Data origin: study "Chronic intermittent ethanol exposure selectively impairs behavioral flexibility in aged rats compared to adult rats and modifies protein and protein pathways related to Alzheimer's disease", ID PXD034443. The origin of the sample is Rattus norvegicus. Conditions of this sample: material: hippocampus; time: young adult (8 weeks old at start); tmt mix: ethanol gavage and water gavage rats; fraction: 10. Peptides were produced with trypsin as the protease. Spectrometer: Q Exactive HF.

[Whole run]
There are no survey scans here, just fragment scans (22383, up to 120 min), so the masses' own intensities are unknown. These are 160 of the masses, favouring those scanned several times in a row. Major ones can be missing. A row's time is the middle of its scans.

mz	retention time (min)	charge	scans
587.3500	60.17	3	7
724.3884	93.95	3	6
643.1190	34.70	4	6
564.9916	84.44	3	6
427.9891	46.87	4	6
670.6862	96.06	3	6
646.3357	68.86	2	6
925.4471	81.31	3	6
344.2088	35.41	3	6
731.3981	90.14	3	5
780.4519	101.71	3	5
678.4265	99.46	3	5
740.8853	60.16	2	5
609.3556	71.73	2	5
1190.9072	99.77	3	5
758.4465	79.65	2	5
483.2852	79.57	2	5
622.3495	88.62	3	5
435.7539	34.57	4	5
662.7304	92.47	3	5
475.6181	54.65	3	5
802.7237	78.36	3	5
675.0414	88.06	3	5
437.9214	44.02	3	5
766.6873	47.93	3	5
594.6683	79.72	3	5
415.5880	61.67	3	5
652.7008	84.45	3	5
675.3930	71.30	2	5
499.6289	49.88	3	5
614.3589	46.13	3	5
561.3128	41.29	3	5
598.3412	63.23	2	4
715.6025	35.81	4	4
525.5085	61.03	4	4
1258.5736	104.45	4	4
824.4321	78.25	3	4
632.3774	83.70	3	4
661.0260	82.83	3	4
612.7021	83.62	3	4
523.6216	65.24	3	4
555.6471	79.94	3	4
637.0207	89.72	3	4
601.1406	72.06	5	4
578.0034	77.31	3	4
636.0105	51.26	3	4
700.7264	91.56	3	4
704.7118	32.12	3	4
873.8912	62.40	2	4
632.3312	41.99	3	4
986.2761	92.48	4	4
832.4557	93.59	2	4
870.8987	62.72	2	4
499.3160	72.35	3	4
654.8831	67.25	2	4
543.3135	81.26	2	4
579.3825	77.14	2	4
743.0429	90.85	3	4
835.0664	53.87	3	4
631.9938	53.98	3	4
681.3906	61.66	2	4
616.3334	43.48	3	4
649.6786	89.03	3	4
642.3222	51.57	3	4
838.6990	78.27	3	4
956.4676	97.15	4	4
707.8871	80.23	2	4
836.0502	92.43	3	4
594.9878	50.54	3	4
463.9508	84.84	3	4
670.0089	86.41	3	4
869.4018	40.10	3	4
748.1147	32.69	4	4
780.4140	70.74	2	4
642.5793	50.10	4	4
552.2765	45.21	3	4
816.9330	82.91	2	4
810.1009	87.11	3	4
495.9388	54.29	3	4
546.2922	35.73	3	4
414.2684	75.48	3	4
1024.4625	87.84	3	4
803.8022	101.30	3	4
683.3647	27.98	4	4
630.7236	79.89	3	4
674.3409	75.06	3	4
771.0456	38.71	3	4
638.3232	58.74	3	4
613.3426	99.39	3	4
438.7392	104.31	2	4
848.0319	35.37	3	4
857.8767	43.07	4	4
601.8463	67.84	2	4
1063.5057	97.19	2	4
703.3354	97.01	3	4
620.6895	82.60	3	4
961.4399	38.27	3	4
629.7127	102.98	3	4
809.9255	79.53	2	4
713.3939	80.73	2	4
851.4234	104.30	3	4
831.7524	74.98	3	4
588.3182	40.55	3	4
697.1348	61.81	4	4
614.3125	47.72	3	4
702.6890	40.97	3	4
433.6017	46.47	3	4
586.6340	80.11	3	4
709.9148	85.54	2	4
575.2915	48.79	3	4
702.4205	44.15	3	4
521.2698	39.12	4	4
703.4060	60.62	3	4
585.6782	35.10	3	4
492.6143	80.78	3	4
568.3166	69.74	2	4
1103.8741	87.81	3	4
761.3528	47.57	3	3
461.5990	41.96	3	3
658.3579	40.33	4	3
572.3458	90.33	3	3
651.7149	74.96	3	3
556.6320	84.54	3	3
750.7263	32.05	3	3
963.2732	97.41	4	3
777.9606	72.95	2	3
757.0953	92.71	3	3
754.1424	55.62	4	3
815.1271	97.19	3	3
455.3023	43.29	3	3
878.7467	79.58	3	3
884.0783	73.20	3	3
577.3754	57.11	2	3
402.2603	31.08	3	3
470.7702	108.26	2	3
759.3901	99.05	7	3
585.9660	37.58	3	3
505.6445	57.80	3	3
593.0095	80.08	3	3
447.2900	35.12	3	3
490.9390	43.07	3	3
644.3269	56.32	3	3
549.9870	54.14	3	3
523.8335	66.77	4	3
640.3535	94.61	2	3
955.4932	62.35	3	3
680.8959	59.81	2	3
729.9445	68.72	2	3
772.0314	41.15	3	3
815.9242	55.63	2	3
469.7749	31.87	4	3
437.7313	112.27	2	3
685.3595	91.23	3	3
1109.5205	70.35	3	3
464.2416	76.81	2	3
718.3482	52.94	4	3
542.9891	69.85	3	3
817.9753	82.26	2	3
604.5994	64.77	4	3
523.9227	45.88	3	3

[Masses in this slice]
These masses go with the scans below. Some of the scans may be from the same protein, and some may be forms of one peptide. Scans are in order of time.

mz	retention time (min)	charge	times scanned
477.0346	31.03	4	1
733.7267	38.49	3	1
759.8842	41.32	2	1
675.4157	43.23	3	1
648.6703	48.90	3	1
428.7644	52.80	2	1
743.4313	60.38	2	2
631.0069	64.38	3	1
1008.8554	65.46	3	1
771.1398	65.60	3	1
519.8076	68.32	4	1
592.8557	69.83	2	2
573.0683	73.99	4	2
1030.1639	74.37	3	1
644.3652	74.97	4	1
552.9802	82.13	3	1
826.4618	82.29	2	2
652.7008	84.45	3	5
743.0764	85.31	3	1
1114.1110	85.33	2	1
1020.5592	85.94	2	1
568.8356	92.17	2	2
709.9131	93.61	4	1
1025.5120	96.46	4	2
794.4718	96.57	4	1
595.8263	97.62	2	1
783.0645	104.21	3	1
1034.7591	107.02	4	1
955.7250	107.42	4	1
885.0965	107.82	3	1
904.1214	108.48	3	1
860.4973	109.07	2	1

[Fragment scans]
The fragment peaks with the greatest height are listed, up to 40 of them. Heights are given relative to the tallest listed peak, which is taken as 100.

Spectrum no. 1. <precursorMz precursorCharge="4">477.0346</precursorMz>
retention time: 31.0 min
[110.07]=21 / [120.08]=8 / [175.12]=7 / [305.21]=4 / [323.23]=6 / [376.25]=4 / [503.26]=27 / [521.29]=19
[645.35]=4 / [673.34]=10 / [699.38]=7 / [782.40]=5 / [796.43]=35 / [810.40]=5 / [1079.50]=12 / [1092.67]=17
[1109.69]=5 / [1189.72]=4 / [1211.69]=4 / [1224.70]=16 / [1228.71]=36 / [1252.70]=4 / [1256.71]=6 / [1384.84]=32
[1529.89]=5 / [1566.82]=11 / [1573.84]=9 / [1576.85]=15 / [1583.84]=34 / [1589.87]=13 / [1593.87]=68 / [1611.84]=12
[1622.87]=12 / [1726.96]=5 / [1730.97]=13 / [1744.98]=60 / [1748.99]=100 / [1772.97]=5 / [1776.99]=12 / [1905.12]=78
Proposed sequence: (tmtpro)-TDK(tmtpro)RPPVPSSGR
Match confidence: strong, 90%
Fragment annotation: y1 at 175.12; y5 at 503.26; y7 at 699.38; y8 at 796.43; y10 at 1384.84; b2 at 521.29; b4 at 1109.69; b4-NH3 at 1092.67; b5-NH3 at 1189.72; parent at 1905.12; cleaved tag at 305.21

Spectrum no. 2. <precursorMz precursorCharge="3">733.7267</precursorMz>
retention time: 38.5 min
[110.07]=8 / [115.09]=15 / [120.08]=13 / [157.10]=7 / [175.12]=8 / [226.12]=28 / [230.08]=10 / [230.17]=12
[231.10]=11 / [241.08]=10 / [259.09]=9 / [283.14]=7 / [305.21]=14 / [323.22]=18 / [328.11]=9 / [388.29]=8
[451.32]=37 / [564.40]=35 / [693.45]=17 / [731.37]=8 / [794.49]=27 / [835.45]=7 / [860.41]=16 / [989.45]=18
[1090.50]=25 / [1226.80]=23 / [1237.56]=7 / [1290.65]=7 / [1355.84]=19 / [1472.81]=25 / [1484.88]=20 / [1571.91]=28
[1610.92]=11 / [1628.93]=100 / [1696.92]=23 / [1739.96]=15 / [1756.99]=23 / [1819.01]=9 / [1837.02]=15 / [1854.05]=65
Proposed sequence: EESPQGSEEK(tmtpro)TELK(tmtpro)
Match confidence: very strong, 99%
Fragment annotation: y1 at 451.32; y2 at 564.40; y3 at 693.45; y4 at 794.49; y5 at 1226.80; y6 at 1355.84; y7 at 1484.88; y8 at 1571.91; y9 at 1628.93; y10 at 1756.99; y11 at 1854.05; b2 at 259.09; y9-H2O at 1610.92; y10-NH3 at 1739.96; y11-NH3 at 1837.02; b2-H2O at 241.08; b3-H2O at 328.11; a2 at 231.10; PQ internal at 226.12; PQG internal at 283.14; cleaved tag at 305.21

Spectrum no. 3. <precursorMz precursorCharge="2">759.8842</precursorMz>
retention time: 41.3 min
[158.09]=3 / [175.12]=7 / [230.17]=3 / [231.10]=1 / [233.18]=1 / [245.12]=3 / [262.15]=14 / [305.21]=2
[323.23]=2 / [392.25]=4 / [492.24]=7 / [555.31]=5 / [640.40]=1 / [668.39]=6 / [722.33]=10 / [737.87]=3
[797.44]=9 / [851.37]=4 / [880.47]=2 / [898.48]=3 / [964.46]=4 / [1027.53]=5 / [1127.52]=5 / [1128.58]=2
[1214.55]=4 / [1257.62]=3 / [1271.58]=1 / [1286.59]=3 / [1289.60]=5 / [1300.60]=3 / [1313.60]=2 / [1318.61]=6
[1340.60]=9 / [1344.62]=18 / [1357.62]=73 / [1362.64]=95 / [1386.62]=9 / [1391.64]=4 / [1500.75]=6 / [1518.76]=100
Proposed sequence: (tmtpro)-SYIETETESR
Match confidence: very strong, 99%
Fragment annotation: y1 at 175.12; y2 at 262.15; y4 at 492.24; y6 at 722.33; y7 at 851.37; y8 at 964.46; y9 at 1127.52; b1 at 392.25; b2 at 555.31; b3 at 668.39; b4 at 797.44; b5 at 898.48; b6 at 1027.53; b7 at 1128.58; b8 at 1257.62; y1-NH3 at 158.09; y2-NH3 at 245.12; b5-H2O at 880.47; a3 at 640.40; parent at 1518.76; cleaved tag at 305.21

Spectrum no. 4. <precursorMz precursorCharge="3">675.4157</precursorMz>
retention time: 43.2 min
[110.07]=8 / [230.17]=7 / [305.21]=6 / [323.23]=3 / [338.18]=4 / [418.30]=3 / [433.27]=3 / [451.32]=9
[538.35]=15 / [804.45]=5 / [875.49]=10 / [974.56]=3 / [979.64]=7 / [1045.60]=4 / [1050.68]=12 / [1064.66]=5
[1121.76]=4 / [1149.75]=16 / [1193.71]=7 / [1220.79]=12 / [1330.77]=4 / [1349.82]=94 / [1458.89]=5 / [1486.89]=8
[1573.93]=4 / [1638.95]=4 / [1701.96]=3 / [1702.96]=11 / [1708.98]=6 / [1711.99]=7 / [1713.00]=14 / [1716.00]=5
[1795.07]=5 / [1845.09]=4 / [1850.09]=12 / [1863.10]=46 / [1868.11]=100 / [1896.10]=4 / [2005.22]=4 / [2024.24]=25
Proposed sequence: (tmtpro)-LK(tmtpro)EAVAEHSK(tmtpro)
Match confidence: very strong, 99%
Fragment annotation: y1 at 451.32; y2 at 538.35; y4 at 804.45; y5 at 875.49; y6 at 974.56; y7 at 1045.60; b1 at 418.30; b3 at 979.64; b4 at 1050.68; b5 at 1149.75; b6 at 1220.79; b7 at 1349.82; b8 at 1486.89; b9 at 1573.93; a5 at 1121.76; a8 at 1458.89; parent at 2024.24; imm H at 110.07; cleaved tag at 305.21

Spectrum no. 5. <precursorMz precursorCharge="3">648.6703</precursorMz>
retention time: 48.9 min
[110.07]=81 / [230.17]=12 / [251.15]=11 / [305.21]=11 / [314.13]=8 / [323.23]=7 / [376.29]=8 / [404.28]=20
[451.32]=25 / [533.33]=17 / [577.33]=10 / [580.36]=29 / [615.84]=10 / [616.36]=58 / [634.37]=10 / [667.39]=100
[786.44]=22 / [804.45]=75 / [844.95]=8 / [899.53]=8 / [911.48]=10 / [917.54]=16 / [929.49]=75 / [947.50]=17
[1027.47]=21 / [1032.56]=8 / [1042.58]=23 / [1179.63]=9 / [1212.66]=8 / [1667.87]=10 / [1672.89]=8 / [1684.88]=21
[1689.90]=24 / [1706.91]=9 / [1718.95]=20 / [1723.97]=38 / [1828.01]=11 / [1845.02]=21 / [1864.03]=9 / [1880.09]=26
Proposed sequence: (tmtpro)-VET(ph)PTDIHSEK(tmtpro)
Match confidence: strong, 90%
Other contenders: (tmtpro)-VETPT(ph)DIHSEK(tmtpro) (very weak, 10%)
The doubt is over which residue is modified.
Fragment annotation (first sequence): y1 at 451.32; y2 at 580.36; y3 at 667.39; y4 at 804.45; y5 at 917.54; y6 at 1032.56; y8++ at 615.84; b1 at 404.28; b2 at 533.33; b6 at 1027.47; y4-H2O at 786.44; y5-H2O at 899.53; y8-H2O at 1212.66; b3-H3PO4 at 616.36; b6-H3PO4 at 929.49; b7-H3PO4 at 1042.58; b8-H3PO4 at 1179.63; a1 at 376.29; IH internal at 251.15; PTD internal at 314.13; imm H at 110.07; cleaved tag at 305.21

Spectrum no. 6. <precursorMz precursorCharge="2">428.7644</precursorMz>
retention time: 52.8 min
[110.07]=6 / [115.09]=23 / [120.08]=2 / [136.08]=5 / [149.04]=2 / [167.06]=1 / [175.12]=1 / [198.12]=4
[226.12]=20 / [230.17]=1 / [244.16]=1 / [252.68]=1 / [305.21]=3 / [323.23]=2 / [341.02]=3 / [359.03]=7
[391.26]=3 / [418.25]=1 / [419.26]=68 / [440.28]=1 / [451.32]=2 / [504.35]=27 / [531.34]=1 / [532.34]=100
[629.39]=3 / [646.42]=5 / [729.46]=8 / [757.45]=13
Proposed sequence: no peptide assigned

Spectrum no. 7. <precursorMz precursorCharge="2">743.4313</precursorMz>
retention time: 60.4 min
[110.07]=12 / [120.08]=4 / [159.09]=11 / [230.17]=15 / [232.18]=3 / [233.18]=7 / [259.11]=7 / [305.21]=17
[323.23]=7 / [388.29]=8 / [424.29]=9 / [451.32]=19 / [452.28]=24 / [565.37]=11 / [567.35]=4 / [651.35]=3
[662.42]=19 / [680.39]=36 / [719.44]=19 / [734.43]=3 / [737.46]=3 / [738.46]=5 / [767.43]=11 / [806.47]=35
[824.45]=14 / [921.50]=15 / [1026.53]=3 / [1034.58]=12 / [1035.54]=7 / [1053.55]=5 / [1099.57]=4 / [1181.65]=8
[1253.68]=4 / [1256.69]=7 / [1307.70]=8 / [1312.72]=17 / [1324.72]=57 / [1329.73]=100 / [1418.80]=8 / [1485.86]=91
Proposed sequence: (tmtpro)-FLDSGPNK(tmtpro)
Match confidence: very strong, 99%
Fragment annotation: y1 at 451.32; y3 at 662.42; y4 at 719.44; y5 at 806.47; y7 at 1034.58; b1 at 452.28; b2 at 565.37; b3 at 680.39; b4 at 767.43; b5 at 824.45; b6 at 921.50; b7 at 1035.54; a1 at 424.29; parent-H2O++ at 734.43; parent at 1485.86; imm F at 120.08; cleaved tag at 305.21

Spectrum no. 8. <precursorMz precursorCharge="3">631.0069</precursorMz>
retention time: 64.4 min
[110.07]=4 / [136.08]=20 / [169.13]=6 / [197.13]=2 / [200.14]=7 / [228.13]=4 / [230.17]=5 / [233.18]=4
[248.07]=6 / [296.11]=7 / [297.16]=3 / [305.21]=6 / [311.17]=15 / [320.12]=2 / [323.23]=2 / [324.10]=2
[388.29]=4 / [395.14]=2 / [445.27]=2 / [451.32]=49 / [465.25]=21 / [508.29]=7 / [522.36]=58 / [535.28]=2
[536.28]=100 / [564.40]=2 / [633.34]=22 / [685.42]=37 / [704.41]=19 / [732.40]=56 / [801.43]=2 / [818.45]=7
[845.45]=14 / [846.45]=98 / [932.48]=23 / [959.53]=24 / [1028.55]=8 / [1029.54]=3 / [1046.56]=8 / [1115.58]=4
Proposed sequence: (tmtpro)-C(cam)APVNISC(cam)YAK(tmtpro)
Match confidence: very strong, 99%
Fragment annotation: y1 at 451.32; y2 at 522.36; y3 at 685.42; y4 at 845.45; y5 at 932.48; b1 at 465.25; b2 at 536.28; b3 at 633.34; b4 at 732.40; b5 at 846.45; b6 at 959.53; b7 at 1046.56; b7-H2O at 1028.55; b7-NH3 at 1029.54; a2 at 508.29; a4 at 704.41; a5 at 818.45; PV-CO internal at 169.13; PV internal at 197.13; NI-CO internal at 200.14; NI internal at 228.13; SC(cam) internal at 248.07; C(cam)Y-CO internal at 296.11; PVN internal at 311.17; C(cam)Y internal at 324.10; C(cam)YA internal at 395.14; imm Y at 136.08; cleaved tag at 305.21

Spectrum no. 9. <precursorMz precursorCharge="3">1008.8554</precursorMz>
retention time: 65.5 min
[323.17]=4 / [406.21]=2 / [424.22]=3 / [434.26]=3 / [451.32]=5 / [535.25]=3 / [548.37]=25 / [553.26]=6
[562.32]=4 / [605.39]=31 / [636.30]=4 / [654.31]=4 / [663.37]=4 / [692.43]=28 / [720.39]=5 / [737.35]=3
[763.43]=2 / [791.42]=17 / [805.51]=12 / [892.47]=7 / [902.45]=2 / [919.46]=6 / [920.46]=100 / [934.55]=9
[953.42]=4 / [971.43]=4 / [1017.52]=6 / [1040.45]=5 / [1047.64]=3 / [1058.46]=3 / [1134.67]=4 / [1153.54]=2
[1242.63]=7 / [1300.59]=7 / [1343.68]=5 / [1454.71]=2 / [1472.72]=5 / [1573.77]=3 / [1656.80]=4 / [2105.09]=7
Proposed sequence: (tmtpro)-EGATGAEPPQTETTSESLELSGPK(tmtpro)
Match confidence: very strong, 99%
Fragment annotation: y1 at 451.32; y2 at 548.37; y3 at 605.39; y4 at 692.43; y5 at 805.51; y6 at 934.55; y7 at 1047.64; y8 at 1134.67; y17 at 2105.09; b1 at 434.26; b3 at 562.32; b4 at 663.37; b5 at 720.39; b6 at 791.42; b7 at 920.46; b8 at 1017.52; b10 at 1242.63; b11 at 1343.68; b12 at 1472.72; b13 at 1573.77; b7-H2O at 902.45; b12-H2O at 1454.71; b14-H2O at 1656.80; a6 at 763.43; a7 at 892.47; PPQ internal at 323.17; PPQT internal at 424.22; PPQTE internal at 553.26; PPQTET internal at 654.31

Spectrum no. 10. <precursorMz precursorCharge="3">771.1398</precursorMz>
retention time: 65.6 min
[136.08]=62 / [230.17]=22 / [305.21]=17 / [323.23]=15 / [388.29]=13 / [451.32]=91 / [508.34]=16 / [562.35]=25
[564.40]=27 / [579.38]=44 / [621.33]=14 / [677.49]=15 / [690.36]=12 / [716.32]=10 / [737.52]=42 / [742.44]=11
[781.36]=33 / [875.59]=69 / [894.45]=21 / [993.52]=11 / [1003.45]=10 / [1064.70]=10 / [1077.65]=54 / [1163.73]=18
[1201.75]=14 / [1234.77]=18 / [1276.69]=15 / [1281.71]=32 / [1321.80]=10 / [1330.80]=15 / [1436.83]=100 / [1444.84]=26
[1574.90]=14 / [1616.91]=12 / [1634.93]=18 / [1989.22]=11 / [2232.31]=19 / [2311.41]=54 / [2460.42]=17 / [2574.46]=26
Proposed sequence: (tmtpro)-K(tmtpro)PLSEASDPTLLK(tmtpro)
Match confidence: very strong, 99%
Fragment annotation: y1 at 451.32; y2 at 564.40; y3 at 677.49; y5 at 875.59; y7 at 1077.65; y12 at 1574.90; b1 at 737.52; b5 at 1163.73; b6 at 1234.77; b7 at 1321.80; b8 at 1436.83; b10 at 1634.93; b10-H2O at 1616.91; parent at 2311.41; cleaved tag at 305.21

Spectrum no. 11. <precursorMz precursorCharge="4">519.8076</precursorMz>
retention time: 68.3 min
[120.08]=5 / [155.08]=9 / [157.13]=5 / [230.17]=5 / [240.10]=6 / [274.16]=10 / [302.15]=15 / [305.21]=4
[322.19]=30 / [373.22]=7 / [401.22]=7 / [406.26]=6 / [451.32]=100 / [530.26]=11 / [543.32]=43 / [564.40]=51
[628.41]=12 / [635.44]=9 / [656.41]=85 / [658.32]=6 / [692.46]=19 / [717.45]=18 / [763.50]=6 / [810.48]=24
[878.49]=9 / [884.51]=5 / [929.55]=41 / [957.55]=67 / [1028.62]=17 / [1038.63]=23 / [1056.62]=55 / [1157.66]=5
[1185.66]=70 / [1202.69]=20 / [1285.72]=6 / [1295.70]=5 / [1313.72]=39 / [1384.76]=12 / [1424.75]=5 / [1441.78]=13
Proposed sequence: (tmtpro)-THLPGFVEQAGALK(tmtpro)
Match confidence: very strong, 99%
Fragment annotation: y1 at 451.32; y2 at 564.40; y3 at 635.44; y4 at 692.46; y5 at 763.50; b1 at 406.26; b2 at 543.32; b3 at 656.41; b5 at 810.48; b6 at 957.55; b7 at 1056.62; b8 at 1185.66; b9 at 1313.72; b10 at 1384.76; b11 at 1441.78; b9-H2O at 1295.70; b11-NH3 at 1424.75; a3 at 628.41; a6 at 929.55; a7 at 1028.62; a8 at 1157.66; a9 at 1285.72; PG internal at 155.08; PGF internal at 302.15; PGFV internal at 401.22; PGFVE internal at 530.26; PGFVEQ internal at 658.32; imm F at 120.08; cleaved tag at 305.21

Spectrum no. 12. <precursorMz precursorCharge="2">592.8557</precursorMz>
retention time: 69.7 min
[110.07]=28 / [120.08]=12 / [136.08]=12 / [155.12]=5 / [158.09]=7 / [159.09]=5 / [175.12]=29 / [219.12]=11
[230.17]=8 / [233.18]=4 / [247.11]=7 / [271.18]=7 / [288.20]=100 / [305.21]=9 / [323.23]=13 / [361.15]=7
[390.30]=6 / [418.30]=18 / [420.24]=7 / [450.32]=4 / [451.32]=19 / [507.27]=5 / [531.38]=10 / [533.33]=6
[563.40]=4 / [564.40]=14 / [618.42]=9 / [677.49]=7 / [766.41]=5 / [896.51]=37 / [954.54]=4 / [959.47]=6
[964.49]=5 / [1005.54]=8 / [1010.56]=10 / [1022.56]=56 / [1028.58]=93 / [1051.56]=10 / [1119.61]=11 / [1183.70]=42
Proposed sequence: M(ox)VNFLLK(tmtpro)
Match confidence: moderate, 75%
Other contenders: (tmtpro)-LISYDLR via the M+1 peak (very weak, 10%)
The fragments do not clearly separate these candidates.
Fragment annotation (first sequence): y1 at 451.32; y2 at 564.40; y3 at 677.49; b2 at 247.11; b3 at 361.15; a2 at 219.12; imm F at 120.08; cleaved tag at 305.21

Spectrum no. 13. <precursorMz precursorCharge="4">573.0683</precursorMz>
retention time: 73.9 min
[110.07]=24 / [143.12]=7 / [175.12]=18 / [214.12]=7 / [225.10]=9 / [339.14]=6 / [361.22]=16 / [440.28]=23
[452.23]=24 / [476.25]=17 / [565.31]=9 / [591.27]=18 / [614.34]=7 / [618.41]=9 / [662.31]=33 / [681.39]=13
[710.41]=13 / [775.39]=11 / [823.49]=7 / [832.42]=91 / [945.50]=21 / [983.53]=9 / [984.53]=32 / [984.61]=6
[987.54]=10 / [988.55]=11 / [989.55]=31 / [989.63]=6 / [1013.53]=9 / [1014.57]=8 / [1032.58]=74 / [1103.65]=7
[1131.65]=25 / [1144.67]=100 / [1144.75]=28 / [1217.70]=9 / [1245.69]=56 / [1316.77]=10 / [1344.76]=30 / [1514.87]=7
Proposed sequence: (tmtpro)-HSNLLYVNVIGLADDSVR
Match confidence: very strong, 99%
Fragment annotation: y1 at 175.12; y3 at 361.22; y4 at 476.25; y5 at 591.27; y6 at 662.31; y7 at 775.39; y8 at 832.42; y9 at 945.50; b6 at 1032.58; b7 at 1131.65; b8 at 1245.69; b9 at 1344.76; b11 at 1514.87; b6-H2O at 1014.57; b8-H2O++ at 614.34; a7 at 1103.65; a8 at 1217.70; a9 at 1316.77; VN internal at 214.12; imm H at 110.07

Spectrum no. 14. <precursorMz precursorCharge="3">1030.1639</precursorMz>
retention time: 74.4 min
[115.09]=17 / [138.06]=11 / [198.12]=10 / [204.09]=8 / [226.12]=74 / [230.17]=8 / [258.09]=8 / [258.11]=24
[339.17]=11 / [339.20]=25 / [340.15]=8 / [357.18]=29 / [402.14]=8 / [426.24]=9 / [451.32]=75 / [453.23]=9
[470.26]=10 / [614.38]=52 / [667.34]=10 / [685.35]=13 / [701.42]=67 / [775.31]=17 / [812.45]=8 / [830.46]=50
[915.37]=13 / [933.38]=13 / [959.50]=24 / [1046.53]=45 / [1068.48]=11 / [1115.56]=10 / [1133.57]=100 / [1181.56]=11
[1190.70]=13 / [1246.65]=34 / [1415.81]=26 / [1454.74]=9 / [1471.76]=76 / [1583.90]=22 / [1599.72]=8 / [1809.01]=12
Proposed sequence: QEVIAGSPC(cam)GSLMEGTPQISSEESYK(tmtpro)
Match confidence: very strong, 99%
Fragment annotation: y1 at 451.32; y2 at 614.38; y3 at 701.42; y4 at 830.46; y5 at 959.50; y6 at 1046.53; y7 at 1133.57; y8 at 1246.65; y10 at 1471.76; b2 at 258.11; b3 at 357.18; b4 at 470.26; b7 at 685.35; y4-H2O at 812.45; y7-H2O at 1115.56; y10-NH3 at 1454.74; b3-H2O at 339.17; b3-NH3 at 340.15; b4-NH3 at 453.23; b7-H2O at 667.34; b11-H2O at 1068.48; b12-H2O at 1181.56; b16-H2O at 1599.72; PQ-CO internal at 198.12; PQ internal at 226.12; PC(cam) internal at 258.09; PQI internal at 339.20; GSPC(cam) internal at 402.14; PQIS internal at 426.24

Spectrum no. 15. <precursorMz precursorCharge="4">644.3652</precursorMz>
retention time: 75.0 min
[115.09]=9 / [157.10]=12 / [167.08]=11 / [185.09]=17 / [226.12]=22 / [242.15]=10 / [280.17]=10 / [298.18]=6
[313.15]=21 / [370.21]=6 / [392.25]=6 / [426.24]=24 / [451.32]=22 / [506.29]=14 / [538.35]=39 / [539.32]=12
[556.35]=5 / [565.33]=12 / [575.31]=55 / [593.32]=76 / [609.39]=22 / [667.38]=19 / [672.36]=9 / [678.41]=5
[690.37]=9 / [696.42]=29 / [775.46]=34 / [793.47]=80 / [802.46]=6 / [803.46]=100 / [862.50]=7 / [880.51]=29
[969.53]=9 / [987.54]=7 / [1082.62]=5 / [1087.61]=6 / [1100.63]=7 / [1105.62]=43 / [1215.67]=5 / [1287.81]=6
Proposed sequence: (tmtpro)-SNSPLPSIQLQPQSPSASK(tmtpro)
Match confidence: very strong, 99%
Fragment annotation: y1 at 451.32; y2 at 538.35; y3 at 609.39; y4 at 696.42; y5 at 793.47; y6 at 880.51; y8 at 1105.62; b1 at 392.25; b2 at 506.29; b3 at 593.32; b4 at 690.37; b5 at 803.46; b7 at 987.54; b8 at 1100.63; y4-H2O at 678.41; y5-H2O at 775.46; y6-H2O at 862.50; y8-H2O at 1087.61; y9-H2O at 1215.67; b3-H2O at 575.31; b4-H2O at 672.36; b7-H2O at 969.53; b8-H2O at 1082.62; a3 at 565.33; SP-CO internal at 157.10; SP-H2O internal at 167.08; SP internal at 185.09; QP internal at 226.12; IQ internal at 242.15; SPL-H2O internal at 280.17; SPL internal at 298.18; PQS internal at 313.15; QLQ internal at 370.21; PSIQ internal at 426.24; PSIQL internal at 539.32; PSIQLQ internal at 667.38

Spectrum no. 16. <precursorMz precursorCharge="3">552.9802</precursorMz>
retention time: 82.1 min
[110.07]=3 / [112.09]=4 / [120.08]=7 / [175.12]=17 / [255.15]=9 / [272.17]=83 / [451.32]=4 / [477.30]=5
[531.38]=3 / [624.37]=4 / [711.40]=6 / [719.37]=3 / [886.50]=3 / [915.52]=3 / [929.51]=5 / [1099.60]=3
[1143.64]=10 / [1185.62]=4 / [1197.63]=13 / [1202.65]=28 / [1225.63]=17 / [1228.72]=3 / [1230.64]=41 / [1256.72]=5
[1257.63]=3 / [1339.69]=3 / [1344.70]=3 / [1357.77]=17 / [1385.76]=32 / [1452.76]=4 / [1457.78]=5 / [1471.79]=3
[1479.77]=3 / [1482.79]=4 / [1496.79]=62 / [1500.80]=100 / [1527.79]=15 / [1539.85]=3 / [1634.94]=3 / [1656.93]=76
Proposed sequence: no confident match

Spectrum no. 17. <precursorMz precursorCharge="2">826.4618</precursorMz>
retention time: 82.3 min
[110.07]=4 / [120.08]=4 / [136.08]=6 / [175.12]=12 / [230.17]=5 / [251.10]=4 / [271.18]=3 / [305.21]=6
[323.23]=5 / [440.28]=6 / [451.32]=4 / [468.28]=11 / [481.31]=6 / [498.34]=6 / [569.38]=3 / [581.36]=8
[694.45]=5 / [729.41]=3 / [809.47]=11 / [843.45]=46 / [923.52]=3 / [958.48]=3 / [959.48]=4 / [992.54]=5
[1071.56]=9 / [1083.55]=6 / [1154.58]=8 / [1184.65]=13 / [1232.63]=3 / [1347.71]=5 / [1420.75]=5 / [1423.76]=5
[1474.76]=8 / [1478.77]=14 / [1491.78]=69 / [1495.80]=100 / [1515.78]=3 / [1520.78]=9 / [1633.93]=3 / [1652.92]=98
Proposed sequence: (tmtpro)-YLLDNC(cam)APLLR
Match confidence: very strong, 99%
Fragment annotation: y1 at 175.12; y4 at 498.34; y5 at 569.38; y6 at 729.41; y7 at 843.45; y8 at 958.48; y9 at 1071.56; y10 at 1184.65; b1 at 468.28; b2 at 581.36; b3 at 694.45; b4 at 809.47; b5 at 923.52; b6 at 1083.55; b7 at 1154.58; y2-NH3 at 271.18; y4-NH3 at 481.31; a1 at 440.28; imm Y at 136.08; cleaved tag at 305.21

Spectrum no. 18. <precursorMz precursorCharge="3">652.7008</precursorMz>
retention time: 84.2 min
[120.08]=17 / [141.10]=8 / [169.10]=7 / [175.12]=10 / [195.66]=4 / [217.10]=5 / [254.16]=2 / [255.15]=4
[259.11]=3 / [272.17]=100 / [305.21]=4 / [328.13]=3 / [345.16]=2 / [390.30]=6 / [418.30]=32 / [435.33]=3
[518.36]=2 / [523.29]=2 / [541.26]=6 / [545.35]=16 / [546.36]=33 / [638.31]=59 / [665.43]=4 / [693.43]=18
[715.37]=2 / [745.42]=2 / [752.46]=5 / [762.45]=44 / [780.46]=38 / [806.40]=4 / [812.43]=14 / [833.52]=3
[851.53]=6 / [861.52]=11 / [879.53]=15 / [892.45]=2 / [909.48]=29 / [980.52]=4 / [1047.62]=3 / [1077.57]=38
Proposed sequence: (tmtpro)-IQFSVPAPPSQLDPR
Match confidence: very strong, 99%
Fragment annotation: y1 at 175.12; y2 at 272.17; y6 at 715.37; y7 at 812.43; y8 at 909.48; y9 at 980.52; y10 at 1077.57; b1 at 418.30; b2 at 546.36; b3 at 693.43; b4 at 780.46; b5 at 879.53; b7 at 1047.62; y2-H2O at 254.16; y2-NH3 at 255.15; y8-NH3 at 892.45; b4-H2O at 762.45; b5-H2O at 861.52; a1 at 390.30; a2 at 518.36; a3 at 665.43; a4 at 752.46; a5 at 851.53; PA-CO internal at 141.10; PA internal at 169.10; PPSQL internal at 523.29; PSQLD internal at 541.26; PPSQLD internal at 638.31; imm F at 120.08; cleaved tag at 305.21

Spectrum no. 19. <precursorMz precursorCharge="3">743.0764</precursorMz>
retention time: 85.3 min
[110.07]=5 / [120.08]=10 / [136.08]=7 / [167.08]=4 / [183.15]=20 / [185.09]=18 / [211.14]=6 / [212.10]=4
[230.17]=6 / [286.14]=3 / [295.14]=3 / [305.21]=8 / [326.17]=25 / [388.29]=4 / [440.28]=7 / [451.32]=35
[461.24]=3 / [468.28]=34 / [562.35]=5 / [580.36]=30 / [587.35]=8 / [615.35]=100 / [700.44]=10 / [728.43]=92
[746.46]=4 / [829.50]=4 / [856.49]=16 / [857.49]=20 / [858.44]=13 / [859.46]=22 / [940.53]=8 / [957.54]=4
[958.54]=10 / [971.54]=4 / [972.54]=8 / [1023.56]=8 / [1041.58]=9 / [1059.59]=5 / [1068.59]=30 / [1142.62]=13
Proposed sequence: (tmtpro)-YFLQTTTPLDYEK(tmtpro)
Match confidence: very strong, 99%
Fragment annotation: y1 at 451.32; y2 at 580.36; y5 at 971.54; y6 at 1068.59; b1 at 468.28; b2 at 615.35; b3 at 728.43; b4 at 856.49; b5 at 957.54; y2-H2O at 562.35; a1 at 440.28; a2 at 587.35; a3 at 700.44; PL-CO internal at 183.15; PL internal at 211.14; PLD internal at 326.17; imm F at 120.08; imm Y at 136.08; cleaved tag at 305.21

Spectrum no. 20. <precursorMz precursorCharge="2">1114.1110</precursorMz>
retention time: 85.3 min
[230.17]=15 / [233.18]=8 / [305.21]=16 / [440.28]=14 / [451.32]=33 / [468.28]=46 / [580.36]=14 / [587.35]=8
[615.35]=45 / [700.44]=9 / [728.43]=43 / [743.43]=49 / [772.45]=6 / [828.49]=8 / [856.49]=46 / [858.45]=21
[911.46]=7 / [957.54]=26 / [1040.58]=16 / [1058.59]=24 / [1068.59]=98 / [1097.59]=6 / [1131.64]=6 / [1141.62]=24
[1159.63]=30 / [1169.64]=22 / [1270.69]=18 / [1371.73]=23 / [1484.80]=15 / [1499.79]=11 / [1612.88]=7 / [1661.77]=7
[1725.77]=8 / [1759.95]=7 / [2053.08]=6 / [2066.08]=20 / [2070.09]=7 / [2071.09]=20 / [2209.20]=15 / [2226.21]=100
The same neutral mass as scan 19, at another charge and at about the same time. Recurring here: scan 19's b1, b2, b3, b4, b5, y1, y2 and y6.
Proposed sequence: (tmtpro)-YFLQTTTPLDYEK(tmtpro)
Match confidence: very strong, 99%
Fragment annotation: y1 at 451.32; y2 at 580.36; y3 at 743.43; y4 at 858.45; y6 at 1068.59; y7 at 1169.64; y8 at 1270.69; y9 at 1371.73; y10 at 1499.79; y11 at 1612.88; y12 at 1759.95; b1 at 468.28; b2 at 615.35; b3 at 728.43; b4 at 856.49; b5 at 957.54; b6 at 1058.59; b7 at 1159.63; b10 at 1484.80; b6-H2O at 1040.58; b7-H2O at 1141.62; a1 at 440.28; a2 at 587.35; a3 at 700.44; a4 at 828.49; a7 at 1131.64; cleaved tag at 305.21

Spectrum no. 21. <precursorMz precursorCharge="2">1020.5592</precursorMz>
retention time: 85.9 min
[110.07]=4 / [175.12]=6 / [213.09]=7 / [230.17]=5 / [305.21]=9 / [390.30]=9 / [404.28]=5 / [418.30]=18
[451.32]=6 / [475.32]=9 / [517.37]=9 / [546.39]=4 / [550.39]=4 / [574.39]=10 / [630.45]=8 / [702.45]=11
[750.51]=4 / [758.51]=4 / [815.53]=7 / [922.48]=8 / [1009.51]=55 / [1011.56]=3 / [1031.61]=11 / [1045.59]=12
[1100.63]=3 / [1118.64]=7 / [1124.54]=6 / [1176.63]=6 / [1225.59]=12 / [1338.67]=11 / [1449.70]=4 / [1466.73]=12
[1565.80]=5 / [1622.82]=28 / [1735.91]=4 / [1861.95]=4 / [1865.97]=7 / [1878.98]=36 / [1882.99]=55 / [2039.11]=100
Proposed sequence: (tmtpro)-IGVQLTDSPYVVASMR
Match confidence: very strong, 99%
Fragment annotation: y1 at 175.12; y8 at 922.48; y9 at 1009.51; y10 at 1124.54; y11 at 1225.59; y12 at 1338.67; y13 at 1466.73; y14 at 1565.80; y15 at 1622.82; b1 at 418.30; b2 at 475.32; b3 at 574.39; b4 at 702.45; b5 at 815.53; b7 at 1031.61; b8 at 1118.64; y13-NH3 at 1449.70; b8-H2O at 1100.63; a1 at 390.30; a3 at 546.39; parent-H2O++ at 1011.56; cleaved tag at 305.21

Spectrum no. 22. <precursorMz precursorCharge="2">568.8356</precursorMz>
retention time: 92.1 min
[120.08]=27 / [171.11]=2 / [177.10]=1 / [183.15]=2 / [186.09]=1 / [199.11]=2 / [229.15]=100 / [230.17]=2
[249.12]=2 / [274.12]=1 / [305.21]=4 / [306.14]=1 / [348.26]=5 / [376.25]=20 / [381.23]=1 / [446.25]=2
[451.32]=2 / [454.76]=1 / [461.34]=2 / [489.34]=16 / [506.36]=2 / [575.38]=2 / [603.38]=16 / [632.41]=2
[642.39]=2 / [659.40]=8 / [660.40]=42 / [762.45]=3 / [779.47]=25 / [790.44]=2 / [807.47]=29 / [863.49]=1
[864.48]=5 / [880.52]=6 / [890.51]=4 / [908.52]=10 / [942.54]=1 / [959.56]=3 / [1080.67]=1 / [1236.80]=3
Proposed sequence: (tmtpro)-ALNGFTPL
Match confidence: very strong, 99%
Fragment annotation: y2 at 229.15; b1 at 376.25; b2 at 489.34; b3 at 603.38; b4 at 660.40; b5 at 807.47; b6 at 908.52; b4-H2O at 642.39; b5-NH3 at 790.44; b6-H2O at 890.51; a1 at 348.26; a2 at 461.34; a3 at 575.38; a4 at 632.41; a5 at 779.47; a6 at 880.52; TP-CO internal at 171.11; TP internal at 199.11; FT internal at 249.12; GFT internal at 306.14; imm F at 120.08; cleaved tag at 305.21

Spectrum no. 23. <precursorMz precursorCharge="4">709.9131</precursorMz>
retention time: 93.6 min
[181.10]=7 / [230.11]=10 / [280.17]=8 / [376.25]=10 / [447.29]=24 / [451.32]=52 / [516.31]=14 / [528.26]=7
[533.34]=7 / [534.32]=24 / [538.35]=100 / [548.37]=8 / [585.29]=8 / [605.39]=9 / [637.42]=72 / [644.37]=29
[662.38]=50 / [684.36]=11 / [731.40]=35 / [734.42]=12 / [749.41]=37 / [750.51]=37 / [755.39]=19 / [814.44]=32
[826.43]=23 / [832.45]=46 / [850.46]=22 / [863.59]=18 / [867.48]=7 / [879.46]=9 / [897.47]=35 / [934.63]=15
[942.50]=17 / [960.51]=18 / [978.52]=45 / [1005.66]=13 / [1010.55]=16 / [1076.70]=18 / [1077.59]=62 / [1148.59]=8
Proposed sequence: (tmtpro)-AASQSTQVPTVTEGVAAALLVSK(tmtpro)
Match confidence: very strong, 99%
Fragment annotation: y1 at 451.32; y2 at 538.35; y3 at 637.42; y4 at 750.51; y5 at 863.59; y6 at 934.63; y7 at 1005.66; y8 at 1076.70; b1 at 376.25; b2 at 447.29; b3 at 534.32; b4 at 662.38; b5 at 749.41; b6 at 850.46; b7 at 978.52; b8 at 1077.59; b3-H2O at 516.31; b4-H2O at 644.37; b5-H2O at 731.40; b6-H2O at 832.45; b7-H2O at 960.51; TQ internal at 230.11; PTVTE internal at 528.26; PTVTEG internal at 585.29

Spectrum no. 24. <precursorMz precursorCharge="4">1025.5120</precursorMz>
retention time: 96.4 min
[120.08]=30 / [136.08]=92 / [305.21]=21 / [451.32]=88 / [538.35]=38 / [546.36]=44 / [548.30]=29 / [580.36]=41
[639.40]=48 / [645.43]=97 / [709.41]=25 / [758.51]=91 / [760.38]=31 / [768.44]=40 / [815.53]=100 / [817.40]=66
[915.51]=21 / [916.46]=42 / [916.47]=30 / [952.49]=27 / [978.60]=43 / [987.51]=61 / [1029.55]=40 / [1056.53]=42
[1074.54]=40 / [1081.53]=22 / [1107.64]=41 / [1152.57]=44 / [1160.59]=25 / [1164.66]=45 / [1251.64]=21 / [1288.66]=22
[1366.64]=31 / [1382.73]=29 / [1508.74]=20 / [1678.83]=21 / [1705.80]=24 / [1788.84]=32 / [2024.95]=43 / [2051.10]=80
Proposed sequence: (tmtpro)-DAGPN(deam)GVASYELQAGPEAQELFGLQVAEDQEEK(tmtpro)
Match confidence: strong, 90%
Fragment annotation: y1 at 451.32; y2 at 580.36; y3 at 709.41; y5 at 952.49; y6 at 1081.53; y7 at 1152.57; y8 at 1251.64; b3 at 548.30; b5 at 760.38; b6 at 817.40; b7 at 916.47; b8 at 987.51; b9 at 1074.54; b11 at 1366.64; b14 at 1678.83; b9-H2O at 1056.53; imm F at 120.08; imm Y at 136.08; cleaved tag at 305.21

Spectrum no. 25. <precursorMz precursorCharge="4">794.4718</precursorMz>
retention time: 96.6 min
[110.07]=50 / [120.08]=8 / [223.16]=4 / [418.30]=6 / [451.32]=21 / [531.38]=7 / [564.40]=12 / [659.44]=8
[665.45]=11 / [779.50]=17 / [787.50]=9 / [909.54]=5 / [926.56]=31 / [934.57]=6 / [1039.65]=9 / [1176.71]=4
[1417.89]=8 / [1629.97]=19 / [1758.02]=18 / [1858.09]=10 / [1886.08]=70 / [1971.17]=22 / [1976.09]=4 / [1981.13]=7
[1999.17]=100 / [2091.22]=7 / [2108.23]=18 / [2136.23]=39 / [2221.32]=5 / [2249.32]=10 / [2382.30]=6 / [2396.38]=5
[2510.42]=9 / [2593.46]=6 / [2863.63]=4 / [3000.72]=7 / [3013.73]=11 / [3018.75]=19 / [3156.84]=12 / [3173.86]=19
Proposed sequence: (tmtpro)-LIQQFLTLRPDQQLHIFNTLK(tmtpro)
Match confidence: very strong, 99%
Fragment annotation: y1 at 451.32; y2 at 564.40; y3 at 665.45; y4 at 779.50; y5 at 926.56; y6 at 1039.65; y7 at 1176.71; b1 at 418.30; b2 at 531.38; b3 at 659.44; b4 at 787.50; b5 at 934.57; b9 at 1417.89; b11 at 1629.97; b12 at 1758.02; b13 at 1886.08; b14 at 1999.17; b15 at 2136.23; b16 at 2249.32; b17 at 2396.38; b18 at 2510.42; y5-NH3 at 909.54; b19-H2O at 2593.46; a13 at 1858.09; a14 at 1971.17; a15 at 2108.23; a16 at 2221.32; imm H at 110.07; imm F at 120.08

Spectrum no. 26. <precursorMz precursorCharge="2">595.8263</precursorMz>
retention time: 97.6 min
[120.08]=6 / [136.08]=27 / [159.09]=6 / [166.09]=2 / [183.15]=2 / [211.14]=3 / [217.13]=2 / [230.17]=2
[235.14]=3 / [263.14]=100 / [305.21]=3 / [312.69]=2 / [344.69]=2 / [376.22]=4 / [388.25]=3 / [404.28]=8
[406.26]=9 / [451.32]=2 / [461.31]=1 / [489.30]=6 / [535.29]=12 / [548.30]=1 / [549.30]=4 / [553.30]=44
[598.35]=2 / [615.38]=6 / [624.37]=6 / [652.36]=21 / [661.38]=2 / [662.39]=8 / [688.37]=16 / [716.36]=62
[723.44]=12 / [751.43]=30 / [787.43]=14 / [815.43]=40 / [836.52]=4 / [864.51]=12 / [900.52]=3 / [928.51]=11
Proposed sequence: (tmtpro)-TM(ox)YVLPF
Match confidence: strong, 90%
Other contenders: (tmtpro)-TM(ox)YVIPF (very weak, 10%)
Mass alone cannot separate the I and L versions.
Fragment annotation (first sequence): y1 at 166.09; y2 at 263.14; y3 at 376.22; b1 at 406.26; b2 at 553.30; b3 at 716.36; b4 at 815.43; b5 at 928.51; b2-CH4SO at 489.30; b2-H2O at 535.29; b3-CH4SO at 652.36; b4-CH4SO at 751.43; b5-CH4SO at 864.51; a3 at 688.37; a4 at 787.43; a5 at 900.52; LP-CO internal at 183.15; LP internal at 211.14; imm F at 120.08; imm Y at 136.08; cleaved tag at 305.21

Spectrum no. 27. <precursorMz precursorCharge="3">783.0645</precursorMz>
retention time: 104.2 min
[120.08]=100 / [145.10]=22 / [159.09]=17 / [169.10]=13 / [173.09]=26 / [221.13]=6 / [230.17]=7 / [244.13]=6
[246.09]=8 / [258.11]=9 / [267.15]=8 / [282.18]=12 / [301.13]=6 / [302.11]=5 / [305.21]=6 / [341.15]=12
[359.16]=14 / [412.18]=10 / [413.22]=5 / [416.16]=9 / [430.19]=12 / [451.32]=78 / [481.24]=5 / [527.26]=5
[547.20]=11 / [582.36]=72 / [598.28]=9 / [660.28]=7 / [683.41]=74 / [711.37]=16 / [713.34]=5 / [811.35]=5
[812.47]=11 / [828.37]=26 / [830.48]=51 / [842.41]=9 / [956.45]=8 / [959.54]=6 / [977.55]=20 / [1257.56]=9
Proposed sequence: TAADAPAIMNWDLFFTMK(tmtpro)
Match confidence: very strong, 99%
Fragment annotation: y1 at 451.32; y2 at 582.36; y3 at 683.41; y4 at 830.48; y5 at 977.55; b2 at 173.09; b3 at 244.13; b4 at 359.16; b5 at 430.19; b7 at 598.28; b8 at 711.37; b9 at 842.41; b10 at 956.45; b12 at 1257.56; y4-H2O at 812.47; y5-H2O at 959.54; b4-H2O at 341.15; b5-H2O at 412.18; a2 at 145.10; AP internal at 169.10; MN internal at 246.09; AAD internal at 258.11; PAI internal at 282.18; NW internal at 301.13; WD internal at 302.11; PAIM internal at 413.22; NWD internal at 416.16; PAIMN internal at 527.26; MNWD internal at 547.20; PAIMNW internal at 713.34; imm F at 120.08; imm W at 159.09; cleaved tag at 305.21

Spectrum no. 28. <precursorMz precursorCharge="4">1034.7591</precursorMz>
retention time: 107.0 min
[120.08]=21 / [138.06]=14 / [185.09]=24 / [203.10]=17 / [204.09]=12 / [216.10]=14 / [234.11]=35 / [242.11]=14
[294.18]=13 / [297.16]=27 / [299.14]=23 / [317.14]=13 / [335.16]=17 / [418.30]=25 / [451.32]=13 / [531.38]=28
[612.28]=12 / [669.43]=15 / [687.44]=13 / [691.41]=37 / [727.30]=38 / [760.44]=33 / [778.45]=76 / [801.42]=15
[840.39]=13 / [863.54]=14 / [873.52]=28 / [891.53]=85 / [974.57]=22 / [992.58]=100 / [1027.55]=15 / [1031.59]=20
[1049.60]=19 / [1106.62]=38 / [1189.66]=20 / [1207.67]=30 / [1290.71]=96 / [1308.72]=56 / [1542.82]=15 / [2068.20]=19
Proposed sequence: (tmtpro)-LLC(cam)SITGGTTPAQWEDITGTTPLTFVNEC(cam)VSFTTN
Match confidence: strong, 90%
Fragment annotation: y2 at 234.11; y3 at 335.16; b1 at 418.30; b2 at 531.38; b3 at 691.41; b4 at 778.45; b5 at 891.53; b6 at 992.58; b7 at 1049.60; b8 at 1106.62; b9 at 1207.67; b10 at 1308.72; y2-H2O at 216.10; y3-H2O at 317.14; b4-H2O at 760.44; b5-H2O at 873.52; b6-H2O at 974.57; b7-H2O at 1031.59; b9-H2O at 1189.66; b10-H2O at 1290.71; a5 at 863.54; TT-H2O internal at 185.09; TT internal at 203.10; PAQ internal at 297.16; PAQWE internal at 612.28; PAQWED internal at 727.30; imm F at 120.08

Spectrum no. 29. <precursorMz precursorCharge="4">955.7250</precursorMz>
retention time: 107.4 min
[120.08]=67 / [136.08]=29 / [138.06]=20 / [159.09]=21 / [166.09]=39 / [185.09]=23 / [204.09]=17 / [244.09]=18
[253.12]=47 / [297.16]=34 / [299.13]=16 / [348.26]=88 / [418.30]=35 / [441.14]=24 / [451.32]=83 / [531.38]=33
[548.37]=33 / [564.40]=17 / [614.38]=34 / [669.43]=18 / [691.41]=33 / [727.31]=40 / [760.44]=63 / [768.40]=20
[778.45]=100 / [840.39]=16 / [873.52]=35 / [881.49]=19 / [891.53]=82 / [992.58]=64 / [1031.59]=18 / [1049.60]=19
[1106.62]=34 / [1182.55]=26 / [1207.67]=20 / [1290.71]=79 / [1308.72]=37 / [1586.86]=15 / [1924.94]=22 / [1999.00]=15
Compared with scan 28, this peptide measures about 316.14 Da lighter. Shared peaks include that scan's b3, b4, b5, b6, b7, b8, b9 and b10.
Proposed sequence: (tmtpro)-LLC(cam)SITGGTTPAQWEDITGTTPLTFVNEC(cam)VSF
Match confidence: strong, 90%
Fragment annotation: y1 at 166.09; y2 at 253.12; b1 at 418.30; b2 at 531.38; b3 at 691.41; b4 at 778.45; b5 at 891.53; b6 at 992.58; b7 at 1049.60; b8 at 1106.62; b9 at 1207.67; b10 at 1308.72; b4-H2O at 760.44; b5-H2O at 873.52; b7-H2O at 1031.59; b10-H2O at 1290.71; b13-H2O at 1586.86; NE internal at 244.09; PAQ internal at 297.16; PAQWED internal at 727.31; imm F at 120.08; imm W at 159.09

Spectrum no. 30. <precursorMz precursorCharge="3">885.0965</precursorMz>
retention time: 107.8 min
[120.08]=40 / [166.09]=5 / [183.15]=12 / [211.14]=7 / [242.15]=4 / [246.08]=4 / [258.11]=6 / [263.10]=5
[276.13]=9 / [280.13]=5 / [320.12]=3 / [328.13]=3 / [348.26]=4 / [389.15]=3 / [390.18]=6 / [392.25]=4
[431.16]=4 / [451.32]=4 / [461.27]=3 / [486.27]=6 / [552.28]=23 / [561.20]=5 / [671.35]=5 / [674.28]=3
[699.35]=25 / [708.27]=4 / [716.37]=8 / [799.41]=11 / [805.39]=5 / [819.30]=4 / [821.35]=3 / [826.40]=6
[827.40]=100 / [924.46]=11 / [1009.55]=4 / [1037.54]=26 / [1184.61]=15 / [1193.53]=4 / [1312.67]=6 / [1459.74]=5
Proposed sequence: (tmtpro)-SC(cam)FQPLFQFGDMQEIIQNF
Match confidence: very strong, 99%
Fragment annotation: y1 at 166.09; y2 at 280.13; b1 at 392.25; b2 at 552.28; b3 at 699.35; b4 at 827.40; b5 at 924.46; b6 at 1037.54; b7 at 1184.61; b8 at 1312.67; b9 at 1459.74; y2-NH3 at 263.10; y3-H2O at 390.18; a3 at 671.35; a4 at 799.41; a6 at 1009.55; PL-CO internal at 183.15; PL internal at 211.14; IQ internal at 242.15; QE internal at 258.11; FQ internal at 276.13; FGD internal at 320.12; MQE internal at 389.15; FQPL internal at 486.27; imm F at 120.08

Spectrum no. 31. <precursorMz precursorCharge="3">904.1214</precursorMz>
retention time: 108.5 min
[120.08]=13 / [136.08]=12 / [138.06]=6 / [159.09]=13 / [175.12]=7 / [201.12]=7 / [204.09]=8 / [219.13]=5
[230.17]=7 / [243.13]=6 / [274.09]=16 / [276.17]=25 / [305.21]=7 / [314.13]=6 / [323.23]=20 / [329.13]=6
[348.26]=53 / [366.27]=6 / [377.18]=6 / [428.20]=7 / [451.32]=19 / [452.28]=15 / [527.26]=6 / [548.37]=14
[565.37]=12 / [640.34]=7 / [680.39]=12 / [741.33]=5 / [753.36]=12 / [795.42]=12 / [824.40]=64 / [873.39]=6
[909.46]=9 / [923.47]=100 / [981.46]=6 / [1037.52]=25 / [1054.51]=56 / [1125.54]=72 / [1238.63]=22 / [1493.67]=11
Proposed sequence: (tmtpro)-MGMEAVMALLEATPDTPAC(cam)VVSL
Match confidence: strong, 90%
Fragment annotation: y2 at 219.13; b4 at 753.36; b5 at 824.40; b6 at 923.47; b7 at 1054.51; b8 at 1125.54; b9 at 1238.63; y2-H2O at 201.12; LE internal at 243.13; TPD internal at 314.13; PAC(cam) internal at 329.13; PAC(cam)V internal at 428.20; PAC(cam)VV internal at 527.26; cleaved tag at 305.21

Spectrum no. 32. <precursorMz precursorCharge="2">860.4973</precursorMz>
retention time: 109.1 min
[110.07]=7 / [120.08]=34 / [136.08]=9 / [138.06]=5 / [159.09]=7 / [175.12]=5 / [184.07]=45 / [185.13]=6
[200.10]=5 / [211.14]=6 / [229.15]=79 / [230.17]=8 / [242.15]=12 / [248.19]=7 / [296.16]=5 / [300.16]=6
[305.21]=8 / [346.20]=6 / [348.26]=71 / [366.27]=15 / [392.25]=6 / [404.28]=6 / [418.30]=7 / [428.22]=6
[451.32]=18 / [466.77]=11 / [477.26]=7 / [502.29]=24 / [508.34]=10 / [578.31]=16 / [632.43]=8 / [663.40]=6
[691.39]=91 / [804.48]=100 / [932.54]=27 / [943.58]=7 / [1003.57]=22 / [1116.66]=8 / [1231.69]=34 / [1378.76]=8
Proposed sequence: (tmtpro)-GDTLLQALDFLPL
Match confidence: very strong, 99%
Fragment annotation: y2 at 229.15; b2 at 477.26; b3 at 578.31; b4 at 691.39; b5 at 804.48; b6 at 932.54; b7 at 1003.57; b8 at 1116.66; b9 at 1231.69; b10 at 1378.76; y2-H2O at 211.14; a4 at 663.40; AL internal at 185.13; QA internal at 200.10; LQ internal at 242.15; ALD internal at 300.16; QALD internal at 428.22; imm F at 120.08; cleaved tag at 305.21

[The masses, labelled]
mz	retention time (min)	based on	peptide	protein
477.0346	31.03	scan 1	(tmtpro)-TDK(tmtpro)RPPVPSSGR	Ank2
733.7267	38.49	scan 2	EESPQGSEEK(tmtpro)TELK(tmtpro)	Ank2
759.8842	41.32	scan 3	(tmtpro)-SYIETETESR	Ank2
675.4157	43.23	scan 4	(tmtpro)-LK(tmtpro)EAVAEHSK(tmtpro)	Prepl
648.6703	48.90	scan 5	(tmtpro)-VET(ph)PTDIHSEK(tmtpro) (site uncertain)	Ank2
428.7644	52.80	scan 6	not assigned	-
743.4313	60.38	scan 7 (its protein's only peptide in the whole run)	(tmtpro)-FLDSGPNK(tmtpro)	Birc6 (rests on one peptide)
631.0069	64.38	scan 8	(tmtpro)-C(cam)APVNISC(cam)YAK(tmtpro)	Slc44a1
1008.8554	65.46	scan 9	(tmtpro)-EGATGAEPPQTETTSESLELSGPK(tmtpro)	Ank2
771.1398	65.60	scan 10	(tmtpro)-K(tmtpro)PLSEASDPTLLK(tmtpro)	Gfm2
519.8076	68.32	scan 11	(tmtpro)-THLPGFVEQAGALK(tmtpro)	Prdx5
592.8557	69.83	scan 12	M(ox)VNFLLK(tmtpro) (uncertain)	Ank2, if the peptide is right
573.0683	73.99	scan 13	(tmtpro)-HSNLLYVNVIGLADDSVR	Prepl
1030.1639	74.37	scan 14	QEVIAGSPC(cam)GSLMEGTPQISSEESYK(tmtpro)	Ank2
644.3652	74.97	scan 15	(tmtpro)-SNSPLPSIQLQPQSPSASK(tmtpro)	Pcdh1
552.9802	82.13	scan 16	not assigned	-
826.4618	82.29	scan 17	(tmtpro)-YLLDNC(cam)APLLR	Gcn1
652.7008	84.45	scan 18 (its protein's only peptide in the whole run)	(tmtpro)-IQFSVPAPPSQLDPR	Ppp1r1b (rests on one peptide)
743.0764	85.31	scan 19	(tmtpro)-YFLQTTTPLDYEK(tmtpro)	Pcdh1
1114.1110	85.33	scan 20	(tmtpro)-YFLQTTTPLDYEK(tmtpro)	Pcdh1
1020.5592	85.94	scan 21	(tmtpro)-IGVQLTDSPYVVASMR	Pck2
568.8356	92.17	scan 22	(tmtpro)-ALNGFTPL	Ank2
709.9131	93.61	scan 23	(tmtpro)-AASQSTQVPTVTEGVAAALLVSK(tmtpro)	Gcn1
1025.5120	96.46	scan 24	(tmtpro)-DAGPN(deam)GVASYELQAGPEAQELFGLQVAEDQEEK(tmtpro)	Pcdh1
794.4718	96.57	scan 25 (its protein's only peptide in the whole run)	(tmtpro)-LIQQFLTLRPDQQLHIFNTLK(tmtpro)	Cds2 (rests on one peptide)
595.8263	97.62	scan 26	(tmtpro)-TM(ox)YVLPF	Pck2
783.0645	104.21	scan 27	TAADAPAIMNWDLFFTMK(tmtpro)	Prepl
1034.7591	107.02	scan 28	(tmtpro)-LLC(cam)SITGGTTPAQWEDITGTTPLTFVNEC(cam)VSFTTN	Ank2
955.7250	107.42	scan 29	(tmtpro)-LLC(cam)SITGGTTPAQWEDITGTTPLTFVNEC(cam)VSF	Ank2
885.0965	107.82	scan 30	(tmtpro)-SC(cam)FQPLFQFGDMQEIIQNF	Ndrg2
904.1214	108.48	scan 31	(tmtpro)-MGMEAVMALLEATPDTPAC(cam)VVSL	Pfkl
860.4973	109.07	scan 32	(tmtpro)-GDTLLQALDFLPL	Gcn1

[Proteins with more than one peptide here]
- Scans 1, 2, 3, 5, 9, 14, 22, 28 and 29: 9 peptides of Ankyrin 2 (Ank2, A0A0G2KAS9). These scans cover residues 410-417, 1275-1309, 1731-1744, 1918-1929, 2224-2249, 2284-2294, 3160-3183 and 3416-3425 of its 4013 residues. Scan 12 may belong here too.
- Scans 4, 13 and 27: 3 peptides of Prolyl endopeptidase-like (Prepl, Q5HZA6). These scans cover residues 326-343, 364-381 and 659-668 of its 726 residues.
- Scans 15, 19, 20 and 24: 3 peptides of Protocadherin 1 (Pcdh1, A0A8I5XVV3). These scans cover residues 189-221, 449-461 and 964-982 of its 1231 residues.
- Scans 17, 23 and 32: 3 peptides of Stalled ribosome sensor GCN1 (Gcn1, F1LRI5). These scans cover residues 241-251, 456-468 and 476-498 of its 2671 residues.
- Scans 21 and 26: 2 peptides of Phosphoenolpyruvate carboxykinase [GTP], mitochondrial (Pck2, F1LQJ7). These scans cover residues 183-189 and 201-216 of its 667 residues.